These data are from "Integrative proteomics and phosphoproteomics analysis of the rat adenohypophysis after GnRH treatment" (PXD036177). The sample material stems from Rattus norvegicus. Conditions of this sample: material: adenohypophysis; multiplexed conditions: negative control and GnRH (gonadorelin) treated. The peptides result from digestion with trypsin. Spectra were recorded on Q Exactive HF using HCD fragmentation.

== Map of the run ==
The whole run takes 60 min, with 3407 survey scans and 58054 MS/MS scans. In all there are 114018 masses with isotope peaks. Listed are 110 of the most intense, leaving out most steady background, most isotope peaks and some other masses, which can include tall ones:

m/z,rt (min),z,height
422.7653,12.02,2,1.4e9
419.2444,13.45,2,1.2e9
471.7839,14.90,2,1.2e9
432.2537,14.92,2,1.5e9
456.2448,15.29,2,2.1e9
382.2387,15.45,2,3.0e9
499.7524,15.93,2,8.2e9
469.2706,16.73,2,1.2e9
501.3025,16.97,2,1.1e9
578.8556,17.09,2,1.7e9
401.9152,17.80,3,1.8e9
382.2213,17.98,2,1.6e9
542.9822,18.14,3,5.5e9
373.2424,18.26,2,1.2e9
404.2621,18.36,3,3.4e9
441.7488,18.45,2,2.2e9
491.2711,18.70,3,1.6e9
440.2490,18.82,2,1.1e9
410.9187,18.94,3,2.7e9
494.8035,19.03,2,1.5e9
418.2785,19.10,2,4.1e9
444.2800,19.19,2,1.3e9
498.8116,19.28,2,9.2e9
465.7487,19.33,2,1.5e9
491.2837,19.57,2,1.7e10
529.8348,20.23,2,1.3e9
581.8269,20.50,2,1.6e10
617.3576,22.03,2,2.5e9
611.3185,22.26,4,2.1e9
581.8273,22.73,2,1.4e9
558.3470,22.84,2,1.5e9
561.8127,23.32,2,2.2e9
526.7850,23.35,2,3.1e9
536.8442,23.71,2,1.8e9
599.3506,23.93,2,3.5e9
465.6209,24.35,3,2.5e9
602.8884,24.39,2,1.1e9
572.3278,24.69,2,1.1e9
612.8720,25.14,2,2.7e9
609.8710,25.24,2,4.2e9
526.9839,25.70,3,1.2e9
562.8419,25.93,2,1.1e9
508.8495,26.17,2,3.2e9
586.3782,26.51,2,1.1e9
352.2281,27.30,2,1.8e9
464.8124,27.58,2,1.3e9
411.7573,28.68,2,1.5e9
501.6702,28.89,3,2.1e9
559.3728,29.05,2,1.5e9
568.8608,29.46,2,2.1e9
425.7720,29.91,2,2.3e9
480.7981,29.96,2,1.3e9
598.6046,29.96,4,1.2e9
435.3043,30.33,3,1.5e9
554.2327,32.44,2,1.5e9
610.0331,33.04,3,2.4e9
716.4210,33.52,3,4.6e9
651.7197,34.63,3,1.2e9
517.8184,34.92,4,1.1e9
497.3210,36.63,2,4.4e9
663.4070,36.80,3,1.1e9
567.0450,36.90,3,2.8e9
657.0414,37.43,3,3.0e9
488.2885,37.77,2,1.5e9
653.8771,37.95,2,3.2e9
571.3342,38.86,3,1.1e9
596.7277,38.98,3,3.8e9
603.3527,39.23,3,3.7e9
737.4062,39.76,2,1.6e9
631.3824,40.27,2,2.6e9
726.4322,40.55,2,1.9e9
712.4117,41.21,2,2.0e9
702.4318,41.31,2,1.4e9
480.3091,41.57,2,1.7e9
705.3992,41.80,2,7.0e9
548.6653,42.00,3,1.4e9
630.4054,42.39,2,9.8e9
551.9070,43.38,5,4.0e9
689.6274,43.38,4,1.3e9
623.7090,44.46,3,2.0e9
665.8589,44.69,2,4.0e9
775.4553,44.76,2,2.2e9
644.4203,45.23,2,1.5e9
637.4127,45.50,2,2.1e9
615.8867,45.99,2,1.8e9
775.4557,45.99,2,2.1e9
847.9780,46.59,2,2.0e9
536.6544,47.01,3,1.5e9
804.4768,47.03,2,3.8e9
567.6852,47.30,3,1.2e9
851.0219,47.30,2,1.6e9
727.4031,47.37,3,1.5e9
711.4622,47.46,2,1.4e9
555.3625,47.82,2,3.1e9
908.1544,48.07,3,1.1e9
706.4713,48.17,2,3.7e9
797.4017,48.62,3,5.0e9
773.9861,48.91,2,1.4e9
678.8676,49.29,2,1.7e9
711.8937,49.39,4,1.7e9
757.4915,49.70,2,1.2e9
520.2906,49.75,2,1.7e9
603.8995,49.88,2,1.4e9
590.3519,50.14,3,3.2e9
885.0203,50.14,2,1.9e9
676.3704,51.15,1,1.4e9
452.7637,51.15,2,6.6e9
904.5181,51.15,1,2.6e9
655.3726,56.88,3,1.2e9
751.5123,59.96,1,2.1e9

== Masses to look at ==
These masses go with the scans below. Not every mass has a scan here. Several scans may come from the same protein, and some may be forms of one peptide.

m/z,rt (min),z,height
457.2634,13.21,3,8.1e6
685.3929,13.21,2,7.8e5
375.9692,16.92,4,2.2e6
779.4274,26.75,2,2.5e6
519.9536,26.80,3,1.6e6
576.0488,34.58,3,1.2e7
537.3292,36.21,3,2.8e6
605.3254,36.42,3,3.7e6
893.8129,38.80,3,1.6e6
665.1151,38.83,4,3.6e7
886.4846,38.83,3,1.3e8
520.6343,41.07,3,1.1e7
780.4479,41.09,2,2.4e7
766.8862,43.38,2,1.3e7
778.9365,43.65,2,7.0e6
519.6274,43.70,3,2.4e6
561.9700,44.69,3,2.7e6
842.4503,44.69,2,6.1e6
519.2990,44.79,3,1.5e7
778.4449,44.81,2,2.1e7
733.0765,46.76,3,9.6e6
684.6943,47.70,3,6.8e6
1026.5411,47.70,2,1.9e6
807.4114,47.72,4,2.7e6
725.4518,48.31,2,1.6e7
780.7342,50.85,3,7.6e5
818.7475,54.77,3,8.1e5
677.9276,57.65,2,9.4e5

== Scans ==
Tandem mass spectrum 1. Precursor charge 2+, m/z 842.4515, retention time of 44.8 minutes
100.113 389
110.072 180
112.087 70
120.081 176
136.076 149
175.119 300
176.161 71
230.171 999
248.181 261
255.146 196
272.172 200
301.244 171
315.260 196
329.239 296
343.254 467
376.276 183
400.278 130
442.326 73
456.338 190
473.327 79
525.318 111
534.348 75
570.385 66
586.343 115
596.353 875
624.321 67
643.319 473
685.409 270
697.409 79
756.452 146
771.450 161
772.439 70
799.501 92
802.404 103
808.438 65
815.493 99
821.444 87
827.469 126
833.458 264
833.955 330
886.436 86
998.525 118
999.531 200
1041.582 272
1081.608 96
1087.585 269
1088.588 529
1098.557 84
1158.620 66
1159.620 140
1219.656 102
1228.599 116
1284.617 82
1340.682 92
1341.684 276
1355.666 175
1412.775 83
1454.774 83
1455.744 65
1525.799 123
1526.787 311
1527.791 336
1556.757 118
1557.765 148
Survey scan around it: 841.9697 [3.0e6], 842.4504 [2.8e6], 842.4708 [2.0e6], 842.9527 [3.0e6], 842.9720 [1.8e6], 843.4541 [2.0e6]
Assignments: {"175.119": "y1+ +R", "643.319": "y5+", "1098.557": "y10+", "1284.617": "y12+ +GE", "1355.666": "y13+ +A", "329.239": "b1+ +[+229.1629]-V", "400.278": "b2+ +A", "586.343": "b4+ +GE", "756.452": "b6+ +GL", "827.469": "b7+ +A", "1041.582": "b9+ +VD", "301.244": "a1+", "833.458": "parent-H2O++", "112.087": "immonium R-NH3", "120.081": "immonium F", "136.076": "immonium Y", "230.171": "tag ion", "833.955": "parent-H2O++ M+1"}
Candidates, best first:
#1 [+229.1629]-VAGEGLAVDYAFSR [confident, 99%]
Source protein: AP-3 complex subunit beta (Ap3b2, A0ABK0LE23)

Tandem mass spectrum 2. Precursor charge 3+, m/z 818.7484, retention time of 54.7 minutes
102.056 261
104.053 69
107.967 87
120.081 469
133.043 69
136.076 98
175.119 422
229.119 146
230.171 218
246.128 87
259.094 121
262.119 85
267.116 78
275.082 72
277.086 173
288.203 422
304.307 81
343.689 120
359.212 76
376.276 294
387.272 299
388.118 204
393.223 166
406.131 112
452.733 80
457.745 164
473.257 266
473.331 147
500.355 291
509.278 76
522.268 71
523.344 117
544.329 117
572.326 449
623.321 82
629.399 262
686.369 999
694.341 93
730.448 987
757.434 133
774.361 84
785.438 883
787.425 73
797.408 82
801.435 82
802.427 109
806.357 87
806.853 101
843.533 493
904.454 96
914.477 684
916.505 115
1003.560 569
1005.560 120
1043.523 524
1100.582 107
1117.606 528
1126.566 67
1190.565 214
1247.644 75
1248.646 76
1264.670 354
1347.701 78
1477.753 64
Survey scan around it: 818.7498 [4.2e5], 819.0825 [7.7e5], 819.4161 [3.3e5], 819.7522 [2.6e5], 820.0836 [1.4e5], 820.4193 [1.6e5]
Assignments: {"175.119": "y1+ +R", "288.203": "y2+ +L", "387.272": "y3+ +V", "500.355": "y4+ +L", "629.399": "y5+ +E", "730.448": "y6+ +T", "843.533": "y7+ +I", "1003.560": "y8+ +C[+57.0215]", "1117.606": "y9+ +N", "1264.670": "y10+ +F", "359.212": "b1+ +[+229.1629]-E", "473.257": "b2+ +N", "572.326": "b3+ +V", "686.369": "b4+ +N", "785.438": "b5+ +V", "914.477": "b6+ +E", "1043.523": "b7+ +E", "1190.565": "b8+ +M[+15.9949]", "1100.582": "y9-NH3+", "1247.644": "y10-NH3+", "1126.566": "b8-CH4SO+", "544.329": "a3+", "797.408": "parent-CH4SO+++", "229.119": "int VE", "259.094": "int EE", "262.119": "int FN", "275.082": "int NC[+57.0215]", "277.086": "int EM[+15.9949]", "388.118": "int EEM[+15.9949]-H2O", "406.131": "int EEM[+15.9949]", "102.056": "immonium E", "104.053": "immonium M", "120.081": "immonium F", "133.043": "immonium C(cam)", "230.171": "tag ion", "1248.646": "y10-NH3+ M+1"}
Candidates, best first:
#1 [+229.1629]-ENVNVEEM[+15.9949]FNC[+57.0215]ITELVLR [confident, 99%]
Source protein: Ras-related protein Rab-35 (Rab35, Q5U316)

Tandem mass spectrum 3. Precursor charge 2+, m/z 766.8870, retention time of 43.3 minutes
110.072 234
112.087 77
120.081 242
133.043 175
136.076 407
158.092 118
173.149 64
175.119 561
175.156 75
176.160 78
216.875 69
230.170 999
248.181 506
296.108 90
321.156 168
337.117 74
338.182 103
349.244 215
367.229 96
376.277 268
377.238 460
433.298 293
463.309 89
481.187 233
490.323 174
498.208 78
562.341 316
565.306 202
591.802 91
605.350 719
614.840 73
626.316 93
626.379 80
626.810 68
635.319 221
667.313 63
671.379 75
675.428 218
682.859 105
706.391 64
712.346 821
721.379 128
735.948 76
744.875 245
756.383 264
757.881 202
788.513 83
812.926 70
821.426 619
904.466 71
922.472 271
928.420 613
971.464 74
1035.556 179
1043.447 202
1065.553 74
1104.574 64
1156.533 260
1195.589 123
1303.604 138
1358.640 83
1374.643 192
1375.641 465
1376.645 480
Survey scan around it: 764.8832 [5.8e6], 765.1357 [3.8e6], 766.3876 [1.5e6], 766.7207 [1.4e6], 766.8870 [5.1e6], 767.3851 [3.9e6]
Assignments: {"175.119": "y1+ +R", "338.182": "y2+ +Y", "498.208": "y3+ +C[+57.0215]", "712.346": "y5+ +TI", "928.420": "y7+ +TD", "1043.447": "y8+ +D", "1156.533": "y9+ +L", "377.238": "b1+ +[+229.1629]-F", "490.323": "b2+ +L", "605.350": "b3+ +D", "706.391": "b4+ +T", "821.426": "b5+ +D", "922.472": "b6+ +T", "1035.556": "b7+ +I", "1195.589": "b8+ +C[+57.0215]", "1358.640": "b9+ +Y", "158.092": "y1-NH3+", "321.156": "y2-NH3+", "481.187": "y3-NH3+", "904.466": "b6-H2O+", "349.244": "a1+", "757.881": "parent-H2O++", "112.087": "immonium R-NH3", "120.081": "immonium F", "133.043": "immonium C(cam)", "136.076": "immonium Y", "230.170": "tag ion"}
Candidates, best first:
#1 [+229.1629]-FLDTDTIC[+57.0215]YR [confident, 99%]
Source protein: ATP synthase mitochondrial F1 complex assembly factor 2 (Atpaf2, A0ABK0LH14)

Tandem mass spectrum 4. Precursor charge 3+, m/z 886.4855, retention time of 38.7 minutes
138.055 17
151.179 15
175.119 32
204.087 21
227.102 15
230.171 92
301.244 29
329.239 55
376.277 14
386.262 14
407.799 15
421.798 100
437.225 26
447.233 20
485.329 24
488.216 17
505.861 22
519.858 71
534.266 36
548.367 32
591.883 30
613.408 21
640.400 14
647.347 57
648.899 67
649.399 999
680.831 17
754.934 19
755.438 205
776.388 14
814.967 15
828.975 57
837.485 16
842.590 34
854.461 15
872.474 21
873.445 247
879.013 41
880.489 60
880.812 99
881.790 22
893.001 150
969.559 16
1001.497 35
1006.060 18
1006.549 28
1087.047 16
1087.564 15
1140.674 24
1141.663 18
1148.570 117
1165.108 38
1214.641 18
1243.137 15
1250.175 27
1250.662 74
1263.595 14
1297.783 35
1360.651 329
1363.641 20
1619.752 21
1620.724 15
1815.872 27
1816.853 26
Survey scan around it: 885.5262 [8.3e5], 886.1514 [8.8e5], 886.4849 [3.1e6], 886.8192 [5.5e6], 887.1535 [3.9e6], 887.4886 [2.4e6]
Assignments: {"175.119": "y1+ +R", "447.233": "y5+", "534.266": "y6+ +S", "647.347": "y7+ +L", "776.388": "y8+ +E", "873.445": "y9+ +P", "437.225": "y9++", "1001.497": "y10+ +Q", "1148.570": "y11+ +F", "1263.595": "y12+ +D", "1360.651": "y13+ +P", "680.831": "y13++", "1619.752": "y16+ +GSD", "1815.872": "y18+ +PV", "1087.047": "y19++ +K[+229.1629]", "1165.108": "y21++ +GV", "329.239": "b1+ +[+229.1629]-V", "386.262": "b2+ +G", "485.329": "b3+ +V", "842.590": "b4+ +K[+229.1629]", "421.798": "b4++", "519.858": "b6++ +PV", "548.367": "b7++ +G", "591.883": "b8++ +S", "1297.783": "b9+ +D", "649.399": "b9++", "755.438": "b11++ +PD", "828.975": "b12++ +F", "893.001": "b13++ +Q", "1006.060": "b15++ +PE", "640.400": "b9-H2O++", "301.244": "a1+", "880.489": "parent-H2O+++", "880.812": "parent-NH3+++", "227.102": "int PE", "488.216": "int PDFQ", "230.171": "tag ion"}
Candidates, best first:
#1 [+229.1629]-VGVK[+229.1629]PVGSDPDFQPELSGAGSR [confident, 99%]
Source protein: Thioredoxin-like protein 1 (Txnl1, Q920J4)

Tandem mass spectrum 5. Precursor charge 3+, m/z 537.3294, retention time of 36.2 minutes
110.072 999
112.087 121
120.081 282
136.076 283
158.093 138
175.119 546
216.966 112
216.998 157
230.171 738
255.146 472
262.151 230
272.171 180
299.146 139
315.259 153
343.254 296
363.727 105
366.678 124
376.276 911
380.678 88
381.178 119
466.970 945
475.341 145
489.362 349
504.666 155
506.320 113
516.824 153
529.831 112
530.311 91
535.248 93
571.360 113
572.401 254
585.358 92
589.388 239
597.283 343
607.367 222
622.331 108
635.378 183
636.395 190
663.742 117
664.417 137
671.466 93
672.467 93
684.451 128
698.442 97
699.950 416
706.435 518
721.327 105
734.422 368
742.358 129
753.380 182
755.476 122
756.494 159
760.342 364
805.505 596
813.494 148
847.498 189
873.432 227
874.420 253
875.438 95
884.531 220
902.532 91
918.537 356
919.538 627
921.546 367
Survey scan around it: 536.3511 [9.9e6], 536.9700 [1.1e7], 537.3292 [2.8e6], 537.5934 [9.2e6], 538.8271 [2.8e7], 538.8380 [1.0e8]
Assignments: {"376.276": "y1+ +K[+229.1629]", "475.341": "y2+ +V", "589.388": "y3+ +N", "363.727": "y4++ +H", "343.254": "b1+ +[+229.1629]-I", "684.451": "b4+ +ILD", "813.494": "b5+ +E", "884.531": "b6+ +A", "315.259": "a1+", "110.072": "immonium H", "230.171": "tag ion"}
Candidates, best first:
#1 [+229.1629]-IILDEAHNVK[+229.1629] [confident, 99%]
Source protein: Transcription termination factor 2 (Ttf2, A0A8I6A6T9)

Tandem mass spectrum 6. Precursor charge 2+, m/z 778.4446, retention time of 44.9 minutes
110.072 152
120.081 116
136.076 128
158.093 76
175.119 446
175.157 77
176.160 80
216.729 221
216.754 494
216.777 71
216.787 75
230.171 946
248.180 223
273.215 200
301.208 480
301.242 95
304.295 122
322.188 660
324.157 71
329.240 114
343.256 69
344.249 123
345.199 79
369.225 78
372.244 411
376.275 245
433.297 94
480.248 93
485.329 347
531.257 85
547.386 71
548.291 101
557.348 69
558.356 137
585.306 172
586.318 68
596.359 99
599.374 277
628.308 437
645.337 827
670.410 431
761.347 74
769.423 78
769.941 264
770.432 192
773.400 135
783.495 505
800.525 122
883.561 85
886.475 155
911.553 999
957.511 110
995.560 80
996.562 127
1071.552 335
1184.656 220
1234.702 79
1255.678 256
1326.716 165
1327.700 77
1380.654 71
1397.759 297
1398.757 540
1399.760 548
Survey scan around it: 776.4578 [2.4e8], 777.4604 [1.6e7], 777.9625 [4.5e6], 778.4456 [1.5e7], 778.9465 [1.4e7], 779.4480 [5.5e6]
Assignments: {"175.119": "y1+ +R", "322.188": "y2+ +F", "548.291": "y4+ +PE", "645.337": "y5+ +P", "773.400": "y6+ +Q", "886.475": "y7+ +L", "957.511": "y8+ +A", "1071.552": "y9+ +N", "1184.656": "y10+ +L", "1255.678": "y11+ +A", "301.208": "b1+ +[+229.1629]-A", "372.244": "b2+ +A", "485.329": "b3+ +L", "599.374": "b4+ +N", "670.410": "b5+ +A", "783.495": "b6+ +L", "911.553": "b7+ +Q", "1234.702": "b10+ +PPE", "158.093": "y1-NH3+", "531.257": "y4-NH3+", "628.308": "y5-NH3+", "273.215": "a1+", "344.249": "a2+", "883.561": "a7+", "324.157": "int PPE", "120.081": "immonium F", "230.171": "tag ion"}
Candidates, best first:
#1 [+229.1629]-AALNALQPPEFR [confident, 99%]
Source protein: Vacuolar ATPase assembly factor VMA21 (Vma21, D3ZM03)

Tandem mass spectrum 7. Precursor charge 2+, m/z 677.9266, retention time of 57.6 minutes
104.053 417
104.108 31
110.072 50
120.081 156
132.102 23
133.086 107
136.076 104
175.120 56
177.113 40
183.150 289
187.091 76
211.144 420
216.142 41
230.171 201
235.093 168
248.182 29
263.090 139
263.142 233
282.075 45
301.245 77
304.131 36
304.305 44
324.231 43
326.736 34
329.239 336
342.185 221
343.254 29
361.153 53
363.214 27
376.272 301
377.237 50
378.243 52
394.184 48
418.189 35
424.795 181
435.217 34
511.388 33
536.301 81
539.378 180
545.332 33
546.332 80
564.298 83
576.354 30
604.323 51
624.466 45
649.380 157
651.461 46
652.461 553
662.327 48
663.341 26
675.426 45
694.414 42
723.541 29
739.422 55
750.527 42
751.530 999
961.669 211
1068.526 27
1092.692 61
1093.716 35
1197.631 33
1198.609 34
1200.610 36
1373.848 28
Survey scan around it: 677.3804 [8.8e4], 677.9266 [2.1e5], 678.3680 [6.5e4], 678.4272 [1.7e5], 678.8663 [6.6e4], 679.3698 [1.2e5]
Assignments: {"132.102": "y1+ +L", "263.142": "y2+ +M", "394.184": "y3+ +M", "604.323": "y5+ +PI", "329.239": "b1+ +[+229.1629]-V", "539.378": "b3+ +PI", "652.461": "b4+ +I", "751.530": "b5+ +V", "961.669": "b7+ +PI", "301.245": "a1+", "511.388": "a3+", "624.466": "a4+", "183.150": "int PI-CO", "211.144": "int PI", "235.093": "int MM-CO", "263.090": "int MM", "324.231": "int PII", "342.185": "int PIM", "104.053": "immonium M", "230.171": "tag ion"}
Candidates, best first:
#1 [+229.1629]-VPIIVPIMML [confident, 99%]
Source protein: AP-3 complex subunit beta (Ap3b2, A0ABK0LE23)

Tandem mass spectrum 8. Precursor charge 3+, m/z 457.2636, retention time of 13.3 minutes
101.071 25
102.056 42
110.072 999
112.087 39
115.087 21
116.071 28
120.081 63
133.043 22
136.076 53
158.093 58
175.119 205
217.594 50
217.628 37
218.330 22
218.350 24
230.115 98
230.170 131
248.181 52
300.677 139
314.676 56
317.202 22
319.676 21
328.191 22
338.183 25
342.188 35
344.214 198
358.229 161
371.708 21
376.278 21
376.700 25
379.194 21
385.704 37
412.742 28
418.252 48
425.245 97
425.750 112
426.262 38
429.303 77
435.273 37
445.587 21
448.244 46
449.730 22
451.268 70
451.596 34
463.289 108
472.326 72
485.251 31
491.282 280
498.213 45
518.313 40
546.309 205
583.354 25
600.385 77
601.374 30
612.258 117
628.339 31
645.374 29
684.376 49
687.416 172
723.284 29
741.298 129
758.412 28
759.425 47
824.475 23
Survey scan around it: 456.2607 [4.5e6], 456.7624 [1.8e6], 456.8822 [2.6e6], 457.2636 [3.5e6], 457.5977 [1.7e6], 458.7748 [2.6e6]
Assignments: {"175.119": "y1+ +R", "472.326": "y4+ +ALL", "600.385": "y5+ +Q", "687.416": "y6+ +S", "344.214": "y6++", "824.475": "y7+ +H", "412.742": "y7++", "317.202": "b1+ +[+229.1629]-S", "418.252": "b2+ +T", "546.309": "b3+ +Q", "342.188": "b4++ +H", "385.704": "b5++ +S", "449.730": "b6++ +Q", "485.251": "b7++ +A", "158.093": "y1-NH3+", "583.354": "y5-NH3+", "376.700": "b5-H2O++", "518.313": "a3+", "230.115": "int TQ", "101.071": "immonium Q", "110.072": "immonium H", "112.087": "immonium R-NH3", "230.170": "tag ion"}
Candidates, best first:
#1 [+229.1629]-STQHSQALLR [confident, 99%]
Source protein: Kelch-like protein 22 (Klhl22, D3ZZC3)
Likely also present: [+229.1629]-NFHENC[+57.0215]YR (3+, m/z 456.88): y2+ 338.183, b2+ 491.282, y3+ 498.213, y4+ 612.258, b3+ 628.339, y5+ 741.298

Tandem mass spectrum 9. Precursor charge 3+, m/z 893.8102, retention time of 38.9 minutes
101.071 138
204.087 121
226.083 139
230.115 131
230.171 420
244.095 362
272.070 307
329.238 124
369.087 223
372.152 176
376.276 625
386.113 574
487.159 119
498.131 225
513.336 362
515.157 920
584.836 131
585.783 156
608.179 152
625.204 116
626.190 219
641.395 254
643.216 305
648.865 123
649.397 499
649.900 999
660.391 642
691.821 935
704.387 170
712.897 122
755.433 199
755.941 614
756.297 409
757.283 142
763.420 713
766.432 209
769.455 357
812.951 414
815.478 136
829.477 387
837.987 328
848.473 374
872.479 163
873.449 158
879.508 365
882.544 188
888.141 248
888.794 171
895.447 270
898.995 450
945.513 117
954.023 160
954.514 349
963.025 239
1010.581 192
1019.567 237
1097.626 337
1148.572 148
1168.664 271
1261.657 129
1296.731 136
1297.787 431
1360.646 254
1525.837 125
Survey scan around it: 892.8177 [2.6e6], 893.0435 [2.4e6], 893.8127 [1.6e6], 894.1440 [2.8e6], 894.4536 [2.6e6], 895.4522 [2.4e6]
Assignments: {"873.449": "y9+", "1148.572": "y11+ +FQ", "691.821": "y13++ +PD[+21.9819]", "329.238": "b1+ +[+229.1629]-V", "1297.787": "b9+", "649.397": "b9++", "766.432": "b11++ +PD[+21.9819]", "888.141": "parent-NH3+++", "101.071": "immonium Q", "230.171": "tag ion"}
Candidates, best first:
#1 [+229.1629]-VGVK[+229.1629]PVGSDPDFQPELSGAGSR and a sodium ion in place of a proton (+21.982 Da), position not fixed by the fragments [tentative, 40%]
Source protein: Thioredoxin-like protein 1 (Txnl1, Q920J4), if the peptide is right

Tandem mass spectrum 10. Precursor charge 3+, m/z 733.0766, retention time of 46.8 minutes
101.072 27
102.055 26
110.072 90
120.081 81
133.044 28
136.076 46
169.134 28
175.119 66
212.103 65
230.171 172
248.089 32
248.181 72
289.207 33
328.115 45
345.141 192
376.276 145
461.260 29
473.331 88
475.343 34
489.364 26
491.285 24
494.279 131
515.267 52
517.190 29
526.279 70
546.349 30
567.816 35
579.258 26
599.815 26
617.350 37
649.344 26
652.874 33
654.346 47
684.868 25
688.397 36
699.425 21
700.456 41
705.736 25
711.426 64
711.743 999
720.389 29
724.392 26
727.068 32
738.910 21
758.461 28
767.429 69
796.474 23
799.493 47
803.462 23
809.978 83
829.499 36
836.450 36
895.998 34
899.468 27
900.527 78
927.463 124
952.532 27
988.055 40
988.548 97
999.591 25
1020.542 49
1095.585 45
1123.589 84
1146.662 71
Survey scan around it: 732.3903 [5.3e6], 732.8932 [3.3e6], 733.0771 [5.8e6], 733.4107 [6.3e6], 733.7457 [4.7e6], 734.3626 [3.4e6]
Assignments: {"175.119": "y1+ +R", "758.461": "y7+", "829.499": "y8+ +A", "900.527": "y9+ +A", "999.591": "y10+ +V", "1146.662": "y11+ +F", "809.978": "y13++ +K[+229.1629]D", "579.258": "b3+ +[+229.1629]-SM[+15.9949]D", "526.279": "b5++ +K[+229.1629]D", "599.815": "b6++ +F", "649.344": "b7++ +V", "684.868": "b8++ +A", "720.389": "b9++ +A", "515.267": "b3-CH4SO+", "289.207": "a1+", "711.743": "parent-CH4SO+++", "727.068": "parent-H2O+++", "101.072": "immonium Q", "120.081": "immonium F", "230.171": "tag ion"}
Candidates, best first:
#1 [+229.1629]-SM[+15.9949]DK[+229.1629]DFVAATIQAIGR [fairly confident, 90%]
Source protein: AP-3 complex subunit beta (Ap3b2, A0ABK0LE23)

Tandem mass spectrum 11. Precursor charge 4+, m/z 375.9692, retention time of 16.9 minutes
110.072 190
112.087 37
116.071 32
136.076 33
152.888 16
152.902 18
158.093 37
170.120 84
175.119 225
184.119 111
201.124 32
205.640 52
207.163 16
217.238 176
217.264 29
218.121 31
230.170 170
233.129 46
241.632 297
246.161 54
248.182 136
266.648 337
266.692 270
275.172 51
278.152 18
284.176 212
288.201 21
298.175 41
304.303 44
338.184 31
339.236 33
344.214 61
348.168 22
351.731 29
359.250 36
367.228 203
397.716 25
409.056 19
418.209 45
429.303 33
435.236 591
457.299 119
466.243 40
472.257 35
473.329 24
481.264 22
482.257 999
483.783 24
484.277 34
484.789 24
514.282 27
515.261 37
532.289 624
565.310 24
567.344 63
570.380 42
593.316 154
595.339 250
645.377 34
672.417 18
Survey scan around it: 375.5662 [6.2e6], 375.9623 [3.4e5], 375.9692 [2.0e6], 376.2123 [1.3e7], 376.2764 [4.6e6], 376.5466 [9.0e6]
Assignments: no assignments
Candidates, best first: not identified

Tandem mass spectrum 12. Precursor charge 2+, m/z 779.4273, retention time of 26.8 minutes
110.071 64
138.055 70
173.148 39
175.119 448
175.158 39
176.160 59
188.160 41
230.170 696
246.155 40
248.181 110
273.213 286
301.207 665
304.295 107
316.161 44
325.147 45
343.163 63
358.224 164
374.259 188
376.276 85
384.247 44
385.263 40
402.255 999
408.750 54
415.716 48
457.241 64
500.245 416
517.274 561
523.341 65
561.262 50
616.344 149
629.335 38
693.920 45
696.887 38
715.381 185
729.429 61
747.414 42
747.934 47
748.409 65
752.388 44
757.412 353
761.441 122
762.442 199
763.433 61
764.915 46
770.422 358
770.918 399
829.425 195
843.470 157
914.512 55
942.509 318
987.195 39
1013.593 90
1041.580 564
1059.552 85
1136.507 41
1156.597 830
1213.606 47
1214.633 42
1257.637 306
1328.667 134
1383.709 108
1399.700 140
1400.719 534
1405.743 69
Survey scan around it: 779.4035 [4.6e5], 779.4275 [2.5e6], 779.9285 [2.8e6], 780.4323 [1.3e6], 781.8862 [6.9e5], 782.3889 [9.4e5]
Assignments: {"175.119": "y1+ +R", "246.155": "y2+ +A", "517.274": "y5+ +PSS", "616.344": "y6+ +V", "729.429": "y7+ +L", "843.470": "y8+ +N", "1059.552": "y10+ +SE", "1156.597": "y11+ +P", "1257.637": "y12+ +T", "301.207": "b1+ +[+229.1629]-A", "402.255": "b2+ +T", "715.381": "b5+ +PSE", "829.425": "b6+ +N", "942.509": "b7+ +L", "1041.580": "b8+ +V", "316.161": "y3-NH3+", "500.245": "y5-NH3+", "384.247": "b2-H2O+", "273.213": "a1+", "374.259": "a2+", "914.512": "a7+", "770.422": "parent-H2O++", "770.918": "parent-NH3++", "343.163": "int PSSA", "230.170": "tag ion"}
Candidates, best first:
#1 [+229.1629]-ATPSENLVPSSAR [confident, 99%]
Source protein: Cleavage and polyadenylation specificity factor subunit 7 (Cpsf7, Q5XI29)

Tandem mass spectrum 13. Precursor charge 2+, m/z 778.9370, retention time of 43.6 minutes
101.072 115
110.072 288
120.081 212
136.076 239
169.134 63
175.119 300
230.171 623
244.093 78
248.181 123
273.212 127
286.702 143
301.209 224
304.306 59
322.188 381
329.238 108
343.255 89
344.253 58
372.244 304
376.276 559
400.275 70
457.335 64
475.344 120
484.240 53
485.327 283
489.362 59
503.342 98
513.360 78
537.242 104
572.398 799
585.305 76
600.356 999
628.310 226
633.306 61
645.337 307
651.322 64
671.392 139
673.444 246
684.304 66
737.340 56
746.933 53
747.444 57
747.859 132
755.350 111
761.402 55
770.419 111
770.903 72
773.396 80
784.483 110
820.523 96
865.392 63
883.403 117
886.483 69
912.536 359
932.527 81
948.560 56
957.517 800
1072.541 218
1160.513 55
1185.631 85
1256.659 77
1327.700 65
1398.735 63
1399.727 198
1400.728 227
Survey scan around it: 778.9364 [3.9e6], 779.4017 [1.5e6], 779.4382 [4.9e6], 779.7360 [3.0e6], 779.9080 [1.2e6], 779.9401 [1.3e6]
Compared with scan 6, this peptide measures about 0.98 Da heavier. The peaks in common include that scan's b2+, b3+, y1+, y2+, y5+, y6+, y7+ and y8+. Shifted by that mass: that scan's b4+ to 600.356, b5+ to 671.392, b6+ to 784.483, b7+ to 912.536, y9+ to 1072.541.
Assignments: {"175.119": "y1+ +R", "322.188": "y2+ +F", "645.337": "y5+ +PPE", "773.396": "y6+ +Q", "886.483": "y7+ +L", "957.517": "y8+ +A", "1072.541": "y9+ +N[+0.9840]", "1185.631": "y10+ +L", "1256.659": "y11+ +A", "301.209": "b1+ +[+229.1629]-A", "372.244": "b2+ +A", "485.327": "b3+ +L", "600.356": "b4+ +N[+0.9840]", "671.392": "b5+ +A", "784.483": "b6+ +L", "912.536": "b7+ +Q", "628.310": "y5-NH3+", "273.212": "a1+", "344.253": "a2+", "457.335": "a3+", "770.419": "parent-NH3++", "101.072": "immonium Q", "120.081": "immonium F", "230.171": "tag ion"}
Candidates, best first:
#1 [+229.1629]-AALN[+0.9840]ALQPPEFR [confident, 99%]
Source protein: Vacuolar ATPase assembly factor VMA21 (Vma21, D3ZM03)

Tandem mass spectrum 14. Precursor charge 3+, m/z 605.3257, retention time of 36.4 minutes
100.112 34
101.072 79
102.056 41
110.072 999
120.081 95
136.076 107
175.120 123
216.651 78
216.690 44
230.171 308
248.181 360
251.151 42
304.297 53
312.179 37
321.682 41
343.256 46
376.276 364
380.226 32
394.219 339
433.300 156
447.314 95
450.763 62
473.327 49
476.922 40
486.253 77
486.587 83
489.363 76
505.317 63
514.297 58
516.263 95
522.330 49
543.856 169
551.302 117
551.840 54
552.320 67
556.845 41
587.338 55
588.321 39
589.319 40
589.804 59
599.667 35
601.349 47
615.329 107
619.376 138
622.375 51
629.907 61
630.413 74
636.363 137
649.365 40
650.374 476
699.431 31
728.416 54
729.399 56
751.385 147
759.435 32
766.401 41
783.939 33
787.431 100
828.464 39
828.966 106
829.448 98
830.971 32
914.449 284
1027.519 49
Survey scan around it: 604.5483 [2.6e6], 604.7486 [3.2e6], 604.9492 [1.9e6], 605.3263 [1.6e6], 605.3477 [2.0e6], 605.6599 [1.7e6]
Assignments: {"376.276": "y1+ +K[+229.1629]", "505.317": "y2+ +E", "636.363": "y3+ +M", "751.385": "y4+ +D", "914.449": "y5+ +Y", "1027.519": "y6+ +I", "551.302": "b3+ +[+229.1629]-TGY", "650.374": "b4+ +V", "787.431": "b5+ +H", "394.219": "b5++", "450.763": "b6++ +I", "589.804": "b8++ +YD", "622.375": "a4+", "759.435": "a5+", "251.151": "int HI", "102.056": "immonium E", "110.072": "immonium H", "136.076": "immonium Y", "230.171": "tag ion"}
Candidates, best first:
#1 [+229.1629]-TGYVHIYDMEK[+229.1629] [confident, 99%]
Source protein: Kelch-like protein 22 (Klhl22, D3ZZC3)

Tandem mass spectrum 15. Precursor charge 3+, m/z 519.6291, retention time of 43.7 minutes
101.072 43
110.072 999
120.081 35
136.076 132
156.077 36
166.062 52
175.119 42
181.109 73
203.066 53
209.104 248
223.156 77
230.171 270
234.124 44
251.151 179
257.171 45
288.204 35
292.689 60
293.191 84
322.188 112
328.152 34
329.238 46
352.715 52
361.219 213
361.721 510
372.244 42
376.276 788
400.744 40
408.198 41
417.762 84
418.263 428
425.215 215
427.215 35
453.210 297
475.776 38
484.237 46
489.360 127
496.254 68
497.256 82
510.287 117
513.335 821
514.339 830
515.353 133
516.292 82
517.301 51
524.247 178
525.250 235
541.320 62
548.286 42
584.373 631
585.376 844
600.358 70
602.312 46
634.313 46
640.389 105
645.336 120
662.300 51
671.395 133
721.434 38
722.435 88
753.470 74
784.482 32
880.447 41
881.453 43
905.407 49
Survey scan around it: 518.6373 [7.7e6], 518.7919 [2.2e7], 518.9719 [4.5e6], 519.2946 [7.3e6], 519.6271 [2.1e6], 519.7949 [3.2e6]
Same neutral mass as scan 13, in a different charge state and at about the same time. Shared peaks include that scan's b2+, b4+, b5+, b6+, y1+, y2+ and y5+.
Assignments: {"175.119": "y1+ +R", "322.188": "y2+ +F", "548.286": "y4+ +PE", "645.336": "y5+ +P", "372.244": "b2+ +[+229.1629]-AA", "600.358": "b4+ +LN[+0.9840]", "671.395": "b5+ +A", "784.482": "b6+ +L", "101.072": "immonium Q", "120.081": "immonium F", "230.171": "tag ion"}
Candidates, best first:
#1 [+229.1629]-AALN[+0.9840]ALQPPEFR [tentative, 60%]
Source protein: Vacuolar ATPase assembly factor VMA21 (Vma21, D3ZM03), if the peptide is right

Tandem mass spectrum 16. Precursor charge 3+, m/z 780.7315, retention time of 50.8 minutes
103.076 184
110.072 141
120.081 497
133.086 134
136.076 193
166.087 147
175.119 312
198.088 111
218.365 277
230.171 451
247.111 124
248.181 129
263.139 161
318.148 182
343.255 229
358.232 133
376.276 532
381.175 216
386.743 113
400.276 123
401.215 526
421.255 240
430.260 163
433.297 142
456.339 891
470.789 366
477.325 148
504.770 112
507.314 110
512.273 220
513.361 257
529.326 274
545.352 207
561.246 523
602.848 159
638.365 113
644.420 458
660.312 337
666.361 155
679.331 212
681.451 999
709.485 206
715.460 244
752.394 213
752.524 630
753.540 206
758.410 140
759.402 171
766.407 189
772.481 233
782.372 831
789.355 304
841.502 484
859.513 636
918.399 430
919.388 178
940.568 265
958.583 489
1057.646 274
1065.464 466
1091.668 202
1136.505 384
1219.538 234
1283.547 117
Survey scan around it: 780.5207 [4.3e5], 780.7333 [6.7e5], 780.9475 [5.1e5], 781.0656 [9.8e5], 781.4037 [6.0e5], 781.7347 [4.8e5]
Assignments: {"175.119": "y1+ +R", "401.215": "y3+ +PE", "561.246": "y4+ +C[+57.0215]", "660.312": "y5+ +V", "789.355": "y6+ +E", "918.399": "y7+ +E", "1065.464": "y8+ +F", "1136.505": "y9+ +A", "1283.547": "y10+ +M[+15.9949]", "545.352": "b3+ +[+229.1629]-TTL", "644.420": "b4+ +V", "715.460": "b5+ +A", "772.481": "b6+ +G", "859.513": "b7+ +S", "958.583": "b8+ +V", "1057.646": "b9+ +V", "1219.538": "y10-CH4SO+", "841.502": "b7-H2O+", "940.568": "b8-H2O+", "759.402": "parent-CH4SO+++", "318.148": "int VM[+15.9949]A", "120.081": "immonium F", "230.171": "tag ion"}
Candidates, best first:
#1 [+229.1629]-TTLVAGSVVM[+15.9949]AFEEVC[+57.0215]PER [confident, 99%]
Source protein: AP-3 complex subunit beta (Ap3b2, A0ABK0LE23)

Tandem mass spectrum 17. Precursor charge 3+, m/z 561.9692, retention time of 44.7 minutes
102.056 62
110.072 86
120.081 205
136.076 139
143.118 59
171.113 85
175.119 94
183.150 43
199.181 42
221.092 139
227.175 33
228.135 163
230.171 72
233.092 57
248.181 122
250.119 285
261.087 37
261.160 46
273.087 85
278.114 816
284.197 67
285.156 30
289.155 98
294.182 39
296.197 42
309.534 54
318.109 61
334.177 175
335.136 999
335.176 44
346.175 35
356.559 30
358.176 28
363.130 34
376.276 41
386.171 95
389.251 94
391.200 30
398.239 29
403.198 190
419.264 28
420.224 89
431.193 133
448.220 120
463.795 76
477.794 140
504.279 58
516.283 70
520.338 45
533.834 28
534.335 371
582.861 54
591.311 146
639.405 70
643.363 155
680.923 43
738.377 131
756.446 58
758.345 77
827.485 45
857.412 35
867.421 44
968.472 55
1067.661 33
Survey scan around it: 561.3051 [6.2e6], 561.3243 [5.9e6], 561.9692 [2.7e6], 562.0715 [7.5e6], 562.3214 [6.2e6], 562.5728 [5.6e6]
The same neutral mass as scan 1, in a different charge state and at about the same time. Shared peaks include scan 1's b6+, b7+ and y1+.
Assignments: {"175.119": "y1+ +R", "758.345": "y6+", "857.412": "y7+ +V", "643.363": "b5+", "756.446": "b6+ +L", "827.485": "b7+ +A", "102.056": "immonium E", "120.081": "immonium F", "136.076": "immonium Y", "230.171": "tag ion"}
Candidates, best first:
#1 [+229.1629]-VAGEGLAVDYAFSR [fairly confident, 90%]
Source protein: AP-3 complex subunit beta (Ap3b2, A0ABK0LE23)

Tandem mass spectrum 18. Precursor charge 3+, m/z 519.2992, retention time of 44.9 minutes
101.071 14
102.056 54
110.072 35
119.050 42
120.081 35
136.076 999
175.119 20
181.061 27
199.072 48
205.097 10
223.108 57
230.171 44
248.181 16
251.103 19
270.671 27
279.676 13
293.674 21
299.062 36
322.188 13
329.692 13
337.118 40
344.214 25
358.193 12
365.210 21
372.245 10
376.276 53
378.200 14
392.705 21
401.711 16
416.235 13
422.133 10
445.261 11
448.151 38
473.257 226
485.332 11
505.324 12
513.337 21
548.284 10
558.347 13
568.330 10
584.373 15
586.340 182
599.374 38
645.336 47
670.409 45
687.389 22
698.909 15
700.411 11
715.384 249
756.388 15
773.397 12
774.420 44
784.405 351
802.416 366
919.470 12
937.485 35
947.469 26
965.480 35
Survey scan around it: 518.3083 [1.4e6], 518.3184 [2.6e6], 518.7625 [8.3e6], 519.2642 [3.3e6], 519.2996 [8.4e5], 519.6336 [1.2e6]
The same neutral mass as scan 6, in a different charge state and at about the same time. Recurring here: scan 6's b3+, b4+, b5+, y1+, y2+, y4+, y5+ and y6+.
Assignments: {"175.119": "y1+ +R", "322.188": "y2+ +F", "548.284": "y4+ +PE", "645.336": "y5+ +P", "773.397": "y6+ +Q", "372.245": "b2+ +[+229.1629]-AA", "485.332": "b3+ +L", "599.374": "b4+ +N", "670.409": "b5+ +A", "378.200": "y6-H2O++", "101.071": "immonium Q", "102.056": "immonium E", "120.081": "immonium F", "230.171": "tag ion"}
Candidates, best first:
#1 [+229.1629]-AALNALQPPEFR [fairly confident, 90%]
Source protein: Vacuolar ATPase assembly factor VMA21 (Vma21, D3ZM03)

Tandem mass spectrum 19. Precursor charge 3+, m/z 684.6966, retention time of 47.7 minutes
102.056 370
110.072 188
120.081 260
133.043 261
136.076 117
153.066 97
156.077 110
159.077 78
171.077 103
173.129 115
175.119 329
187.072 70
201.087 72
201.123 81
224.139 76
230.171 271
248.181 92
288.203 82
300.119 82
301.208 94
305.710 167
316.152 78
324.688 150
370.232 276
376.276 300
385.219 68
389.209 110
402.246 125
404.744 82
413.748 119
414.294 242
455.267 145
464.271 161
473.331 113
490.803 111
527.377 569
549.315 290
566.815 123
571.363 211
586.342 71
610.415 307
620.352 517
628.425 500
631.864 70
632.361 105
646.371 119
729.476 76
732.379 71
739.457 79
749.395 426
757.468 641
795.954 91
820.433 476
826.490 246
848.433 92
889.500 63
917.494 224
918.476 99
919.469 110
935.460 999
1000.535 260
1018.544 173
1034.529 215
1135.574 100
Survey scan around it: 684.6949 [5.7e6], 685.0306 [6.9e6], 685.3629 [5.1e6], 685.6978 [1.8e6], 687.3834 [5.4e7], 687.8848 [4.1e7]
Assignments: {"175.119": "y1+ +R", "288.203": "y2+ +L", "402.246": "y3+ +N", "549.315": "y4+ +F", "620.352": "y5+ +A", "749.395": "y6+ +E", "820.433": "y7+ +A", "935.460": "y8+ +D", "1034.529": "y9+ +V", "1135.574": "y10+ +T", "301.208": "b1+ +[+229.1629]-A", "414.294": "b2+ +L", "527.377": "b3+ +L", "628.425": "b4+ +T", "757.468": "b5+ +E", "917.494": "b6+ +C[+57.0215]", "1018.544": "b7+ +T", "385.219": "y3-NH3+", "610.415": "b4-H2O+", "739.457": "b5-H2O+", "1000.535": "b7-H2O+", "729.476": "a5+", "889.500": "a6+", "159.077": "int DA-CO", "173.129": "int TV-CO", "187.072": "int DA", "201.087": "int AE", "201.123": "int TV", "316.152": "int TVD", "102.056": "immonium E", "120.081": "immonium F", "133.043": "immonium C(cam)", "230.171": "tag ion"}
Candidates, best first:
#1 [+229.1629]-ALLTEC[+57.0215]TVDAEAFNLR [confident, 99%]
Source protein: Ankyrin repeat and FYVE domain containing 1 (Ankfy1, A0A8I5Y6Q8)

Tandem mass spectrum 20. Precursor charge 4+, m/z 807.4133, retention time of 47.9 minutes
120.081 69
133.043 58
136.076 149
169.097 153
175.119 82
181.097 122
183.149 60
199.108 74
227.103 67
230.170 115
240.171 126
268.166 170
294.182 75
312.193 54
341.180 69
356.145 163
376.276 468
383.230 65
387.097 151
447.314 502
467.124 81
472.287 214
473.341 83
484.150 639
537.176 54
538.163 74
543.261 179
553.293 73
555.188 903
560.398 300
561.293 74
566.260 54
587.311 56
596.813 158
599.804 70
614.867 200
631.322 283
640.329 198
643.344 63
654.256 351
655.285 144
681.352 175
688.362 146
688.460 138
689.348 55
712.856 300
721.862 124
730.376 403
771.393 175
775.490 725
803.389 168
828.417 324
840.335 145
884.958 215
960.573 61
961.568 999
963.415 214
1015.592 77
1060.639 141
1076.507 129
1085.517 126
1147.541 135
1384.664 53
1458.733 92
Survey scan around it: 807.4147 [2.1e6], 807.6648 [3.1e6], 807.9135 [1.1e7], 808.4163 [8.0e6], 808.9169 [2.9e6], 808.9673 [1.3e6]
Assignments: {"175.119": "y1+ +R", "472.287": "y4+ +SPL", "587.311": "y5+ +D", "688.362": "y6+ +T", "803.389": "y7+ +N[+0.9840]", "963.415": "y8+ +C[+57.0215]", "1076.507": "y9+ +L", "1147.541": "y10+ +A", "1458.733": "y13+ +PTI", "553.293": "b3+ +[+229.1629]-ADH", "681.352": "b4+ +Q", "341.180": "b4++", "561.293": "b8++", "596.813": "b9++ +A", "640.329": "b10++ +S", "721.862": "b11++ +Y", "771.393": "b12++ +V", "828.417": "b13++ +N", "884.958": "b14++ +L", "631.322": "b10-H2O++", "712.856": "b11-H2O++", "294.182": "int PLT-H2O", "312.193": "int PLT", "383.230": "int PTIA", "133.043": "immonium C(cam)", "136.076": "immonium Y", "230.170": "tag ion"}
Candidates, best first:
#1 [+229.1629]-ADHQPLTEASYVNLPTIALC[+57.0215]N[+0.9840]TDSPLR [confident, 98%]
Source protein: Small ribosomal subunit protein uS2 (Rpsa, P38983)

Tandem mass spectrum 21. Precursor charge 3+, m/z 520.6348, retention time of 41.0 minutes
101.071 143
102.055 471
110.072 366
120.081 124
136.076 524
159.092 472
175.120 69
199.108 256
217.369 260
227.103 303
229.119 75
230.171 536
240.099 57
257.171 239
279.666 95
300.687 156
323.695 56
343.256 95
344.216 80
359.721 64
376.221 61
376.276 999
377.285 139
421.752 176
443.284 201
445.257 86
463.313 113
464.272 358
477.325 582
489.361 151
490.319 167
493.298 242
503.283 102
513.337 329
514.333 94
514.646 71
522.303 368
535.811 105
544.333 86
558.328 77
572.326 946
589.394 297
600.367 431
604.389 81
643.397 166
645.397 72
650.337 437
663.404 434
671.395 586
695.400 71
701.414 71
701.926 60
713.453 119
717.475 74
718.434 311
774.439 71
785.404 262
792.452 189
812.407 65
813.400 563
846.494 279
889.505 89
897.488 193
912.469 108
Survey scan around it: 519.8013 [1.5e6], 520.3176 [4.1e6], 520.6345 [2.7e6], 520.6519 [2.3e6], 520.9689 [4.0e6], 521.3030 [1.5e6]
Assignments: {"376.276": "y1+ +K[+229.1629]", "477.325": "y2+ +T", "663.404": "y3+ +W", "792.452": "y4+ +E", "889.505": "y5+ +P", "445.257": "y5++", "344.216": "b1+ +[+229.1629]-N", "443.284": "b2+ +V", "572.326": "b3+ +E", "671.395": "b4+ +V", "897.488": "b6+ +PE", "645.397": "y3-H2O+", "323.695": "y3-NH3++", "774.439": "y4-H2O+", "544.333": "a3+", "643.397": "a4+", "102.055": "immonium E", "159.092": "immonium W", "230.171": "tag ion"}
Candidates, best first:
#1 [+229.1629]-NVEVPEWTK[+229.1629] [confident, 99%]
Source protein: AP-3 complex subunit beta (Ap3b2, A0ABK0LE23)

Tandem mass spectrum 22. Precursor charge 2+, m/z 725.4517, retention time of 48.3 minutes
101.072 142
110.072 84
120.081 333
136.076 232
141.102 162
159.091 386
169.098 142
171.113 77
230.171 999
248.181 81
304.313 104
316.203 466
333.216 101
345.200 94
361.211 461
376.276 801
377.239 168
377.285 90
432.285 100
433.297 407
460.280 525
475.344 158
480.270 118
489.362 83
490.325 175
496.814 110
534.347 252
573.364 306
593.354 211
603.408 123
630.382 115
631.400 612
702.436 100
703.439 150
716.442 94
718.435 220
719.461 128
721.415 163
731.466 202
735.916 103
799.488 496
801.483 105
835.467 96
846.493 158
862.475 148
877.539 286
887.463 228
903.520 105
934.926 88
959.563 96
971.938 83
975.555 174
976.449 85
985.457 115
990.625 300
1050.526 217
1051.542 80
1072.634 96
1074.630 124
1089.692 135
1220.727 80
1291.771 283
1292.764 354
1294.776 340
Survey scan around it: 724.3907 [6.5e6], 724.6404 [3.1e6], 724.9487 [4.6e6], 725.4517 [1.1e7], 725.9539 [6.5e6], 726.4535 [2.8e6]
Assignments: {"376.276": "y1+ +K[+229.1629]", "475.344": "y2+ +V", "877.539": "y6+", "990.625": "y7+ +I", "1089.692": "y8+ +V", "361.211": "b1+ +[+229.1629]-M", "460.280": "b2+ +V", "573.364": "b3+ +I", "630.382": "b4+ +G", "862.475": "b6+ +TM", "975.555": "b7+ +L", "1074.630": "b8+ +V", "333.216": "a1+", "432.285": "a2+", "716.442": "parent-H2O++", "230.171": "tag ion"}
Candidates, best first:
#1 [+229.1629]-MVIGTMLVK[+229.1629] [confident, 99%]
Source protein: AP-3 complex subunit beta (Ap3b2, A0ABK0LE23)

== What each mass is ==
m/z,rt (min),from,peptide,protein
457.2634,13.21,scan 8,[+229.1629]-STQHSQALLR,Klhl22
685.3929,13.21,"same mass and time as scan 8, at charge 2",[+229.1629]-STQHSQALLR,Klhl22
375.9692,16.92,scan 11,unlabelled,-
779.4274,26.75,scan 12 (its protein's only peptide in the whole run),[+229.1629]-ATPSENLVPSSAR,Cpsf7 (rests on one peptide)
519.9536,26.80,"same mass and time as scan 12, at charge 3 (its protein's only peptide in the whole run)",[+229.1629]-ATPSENLVPSSAR,Cpsf7 (rests on one peptide)
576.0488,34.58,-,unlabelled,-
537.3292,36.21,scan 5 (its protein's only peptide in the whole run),[+229.1629]-IILDEAHNVK[+229.1629],Ttf2 (rests on one peptide)
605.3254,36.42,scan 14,[+229.1629]-TGYVHIYDMEK[+229.1629],Klhl22
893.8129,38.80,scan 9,"[+229.1629]-VGVK[+229.1629]PVGSDPDFQPELSGAGSR plus a sodium ion in place of a proton (+21.982 Da), site not determined (only a guess)","Txnl1, if the peptide is right"
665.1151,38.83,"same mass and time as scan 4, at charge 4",[+229.1629]-VGVK[+229.1629]PVGSDPDFQPELSGAGSR,Txnl1
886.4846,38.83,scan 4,[+229.1629]-VGVK[+229.1629]PVGSDPDFQPELSGAGSR,Txnl1
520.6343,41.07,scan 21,[+229.1629]-NVEVPEWTK[+229.1629],Ap3b2
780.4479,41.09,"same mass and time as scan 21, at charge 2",[+229.1629]-NVEVPEWTK[+229.1629],Ap3b2
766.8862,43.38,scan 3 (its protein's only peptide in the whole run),[+229.1629]-FLDTDTIC[+57.0215]YR,Atpaf2 (rests on one peptide)
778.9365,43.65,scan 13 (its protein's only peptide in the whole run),[+229.1629]-AALN[+0.9840]ALQPPEFR,Vma21 (rests on one peptide)
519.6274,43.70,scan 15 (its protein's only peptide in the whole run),[+229.1629]-AALN[+0.9840]ALQPPEFR (uncertain),"Vma21, if the peptide is right (rests on one peptide)"
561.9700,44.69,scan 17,[+229.1629]-VAGEGLAVDYAFSR,Ap3b2
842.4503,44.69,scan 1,[+229.1629]-VAGEGLAVDYAFSR,Ap3b2
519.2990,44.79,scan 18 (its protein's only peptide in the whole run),[+229.1629]-AALNALQPPEFR,Vma21 (rests on one peptide)
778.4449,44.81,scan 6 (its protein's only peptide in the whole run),[+229.1629]-AALNALQPPEFR,Vma21 (rests on one peptide)
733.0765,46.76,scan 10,[+229.1629]-SM[+15.9949]DK[+229.1629]DFVAATIQAIGR,Ap3b2
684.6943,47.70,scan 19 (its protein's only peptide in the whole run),[+229.1629]-ALLTEC[+57.0215]TVDAEAFNLR,Ankfy1 (rests on one peptide)
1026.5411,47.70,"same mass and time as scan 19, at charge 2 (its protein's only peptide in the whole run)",[+229.1629]-ALLTEC[+57.0215]TVDAEAFNLR,Ankfy1 (rests on one peptide)
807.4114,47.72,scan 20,[+229.1629]-ADHQPLTEASYVNLPTIALC[+57.0215]N[+0.9840]TDSPLR,Rpsa
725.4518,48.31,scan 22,[+229.1629]-MVIGTMLVK[+229.1629],Ap3b2
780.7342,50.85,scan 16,[+229.1629]-TTLVAGSVVM[+15.9949]AFEEVC[+57.0215]PER,Ap3b2
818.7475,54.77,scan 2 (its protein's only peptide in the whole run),[+229.1629]-ENVNVEEM[+15.9949]FNC[+57.0215]ITELVLR,Rab35 (rests on one peptide)
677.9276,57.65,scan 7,[+229.1629]-VPIIVPIMML,Ap3b2

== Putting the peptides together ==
- Scans 1, 7, 10, 16, 17, 21 and 22: 6 peptides of AP-3 complex subunit beta (Ap3b2, A0ABK0LE23). These scans cover residues 182-191, 238-256, 463-478, 698-706, 909-922 and 1109-1117 of its 1125 residues.
- Scans 8 and 14: 2 peptides of Kelch-like protein 22 (Klhl22, D3ZZC3). These scans cover residues 29-38 and 560-570 of its 634 residues.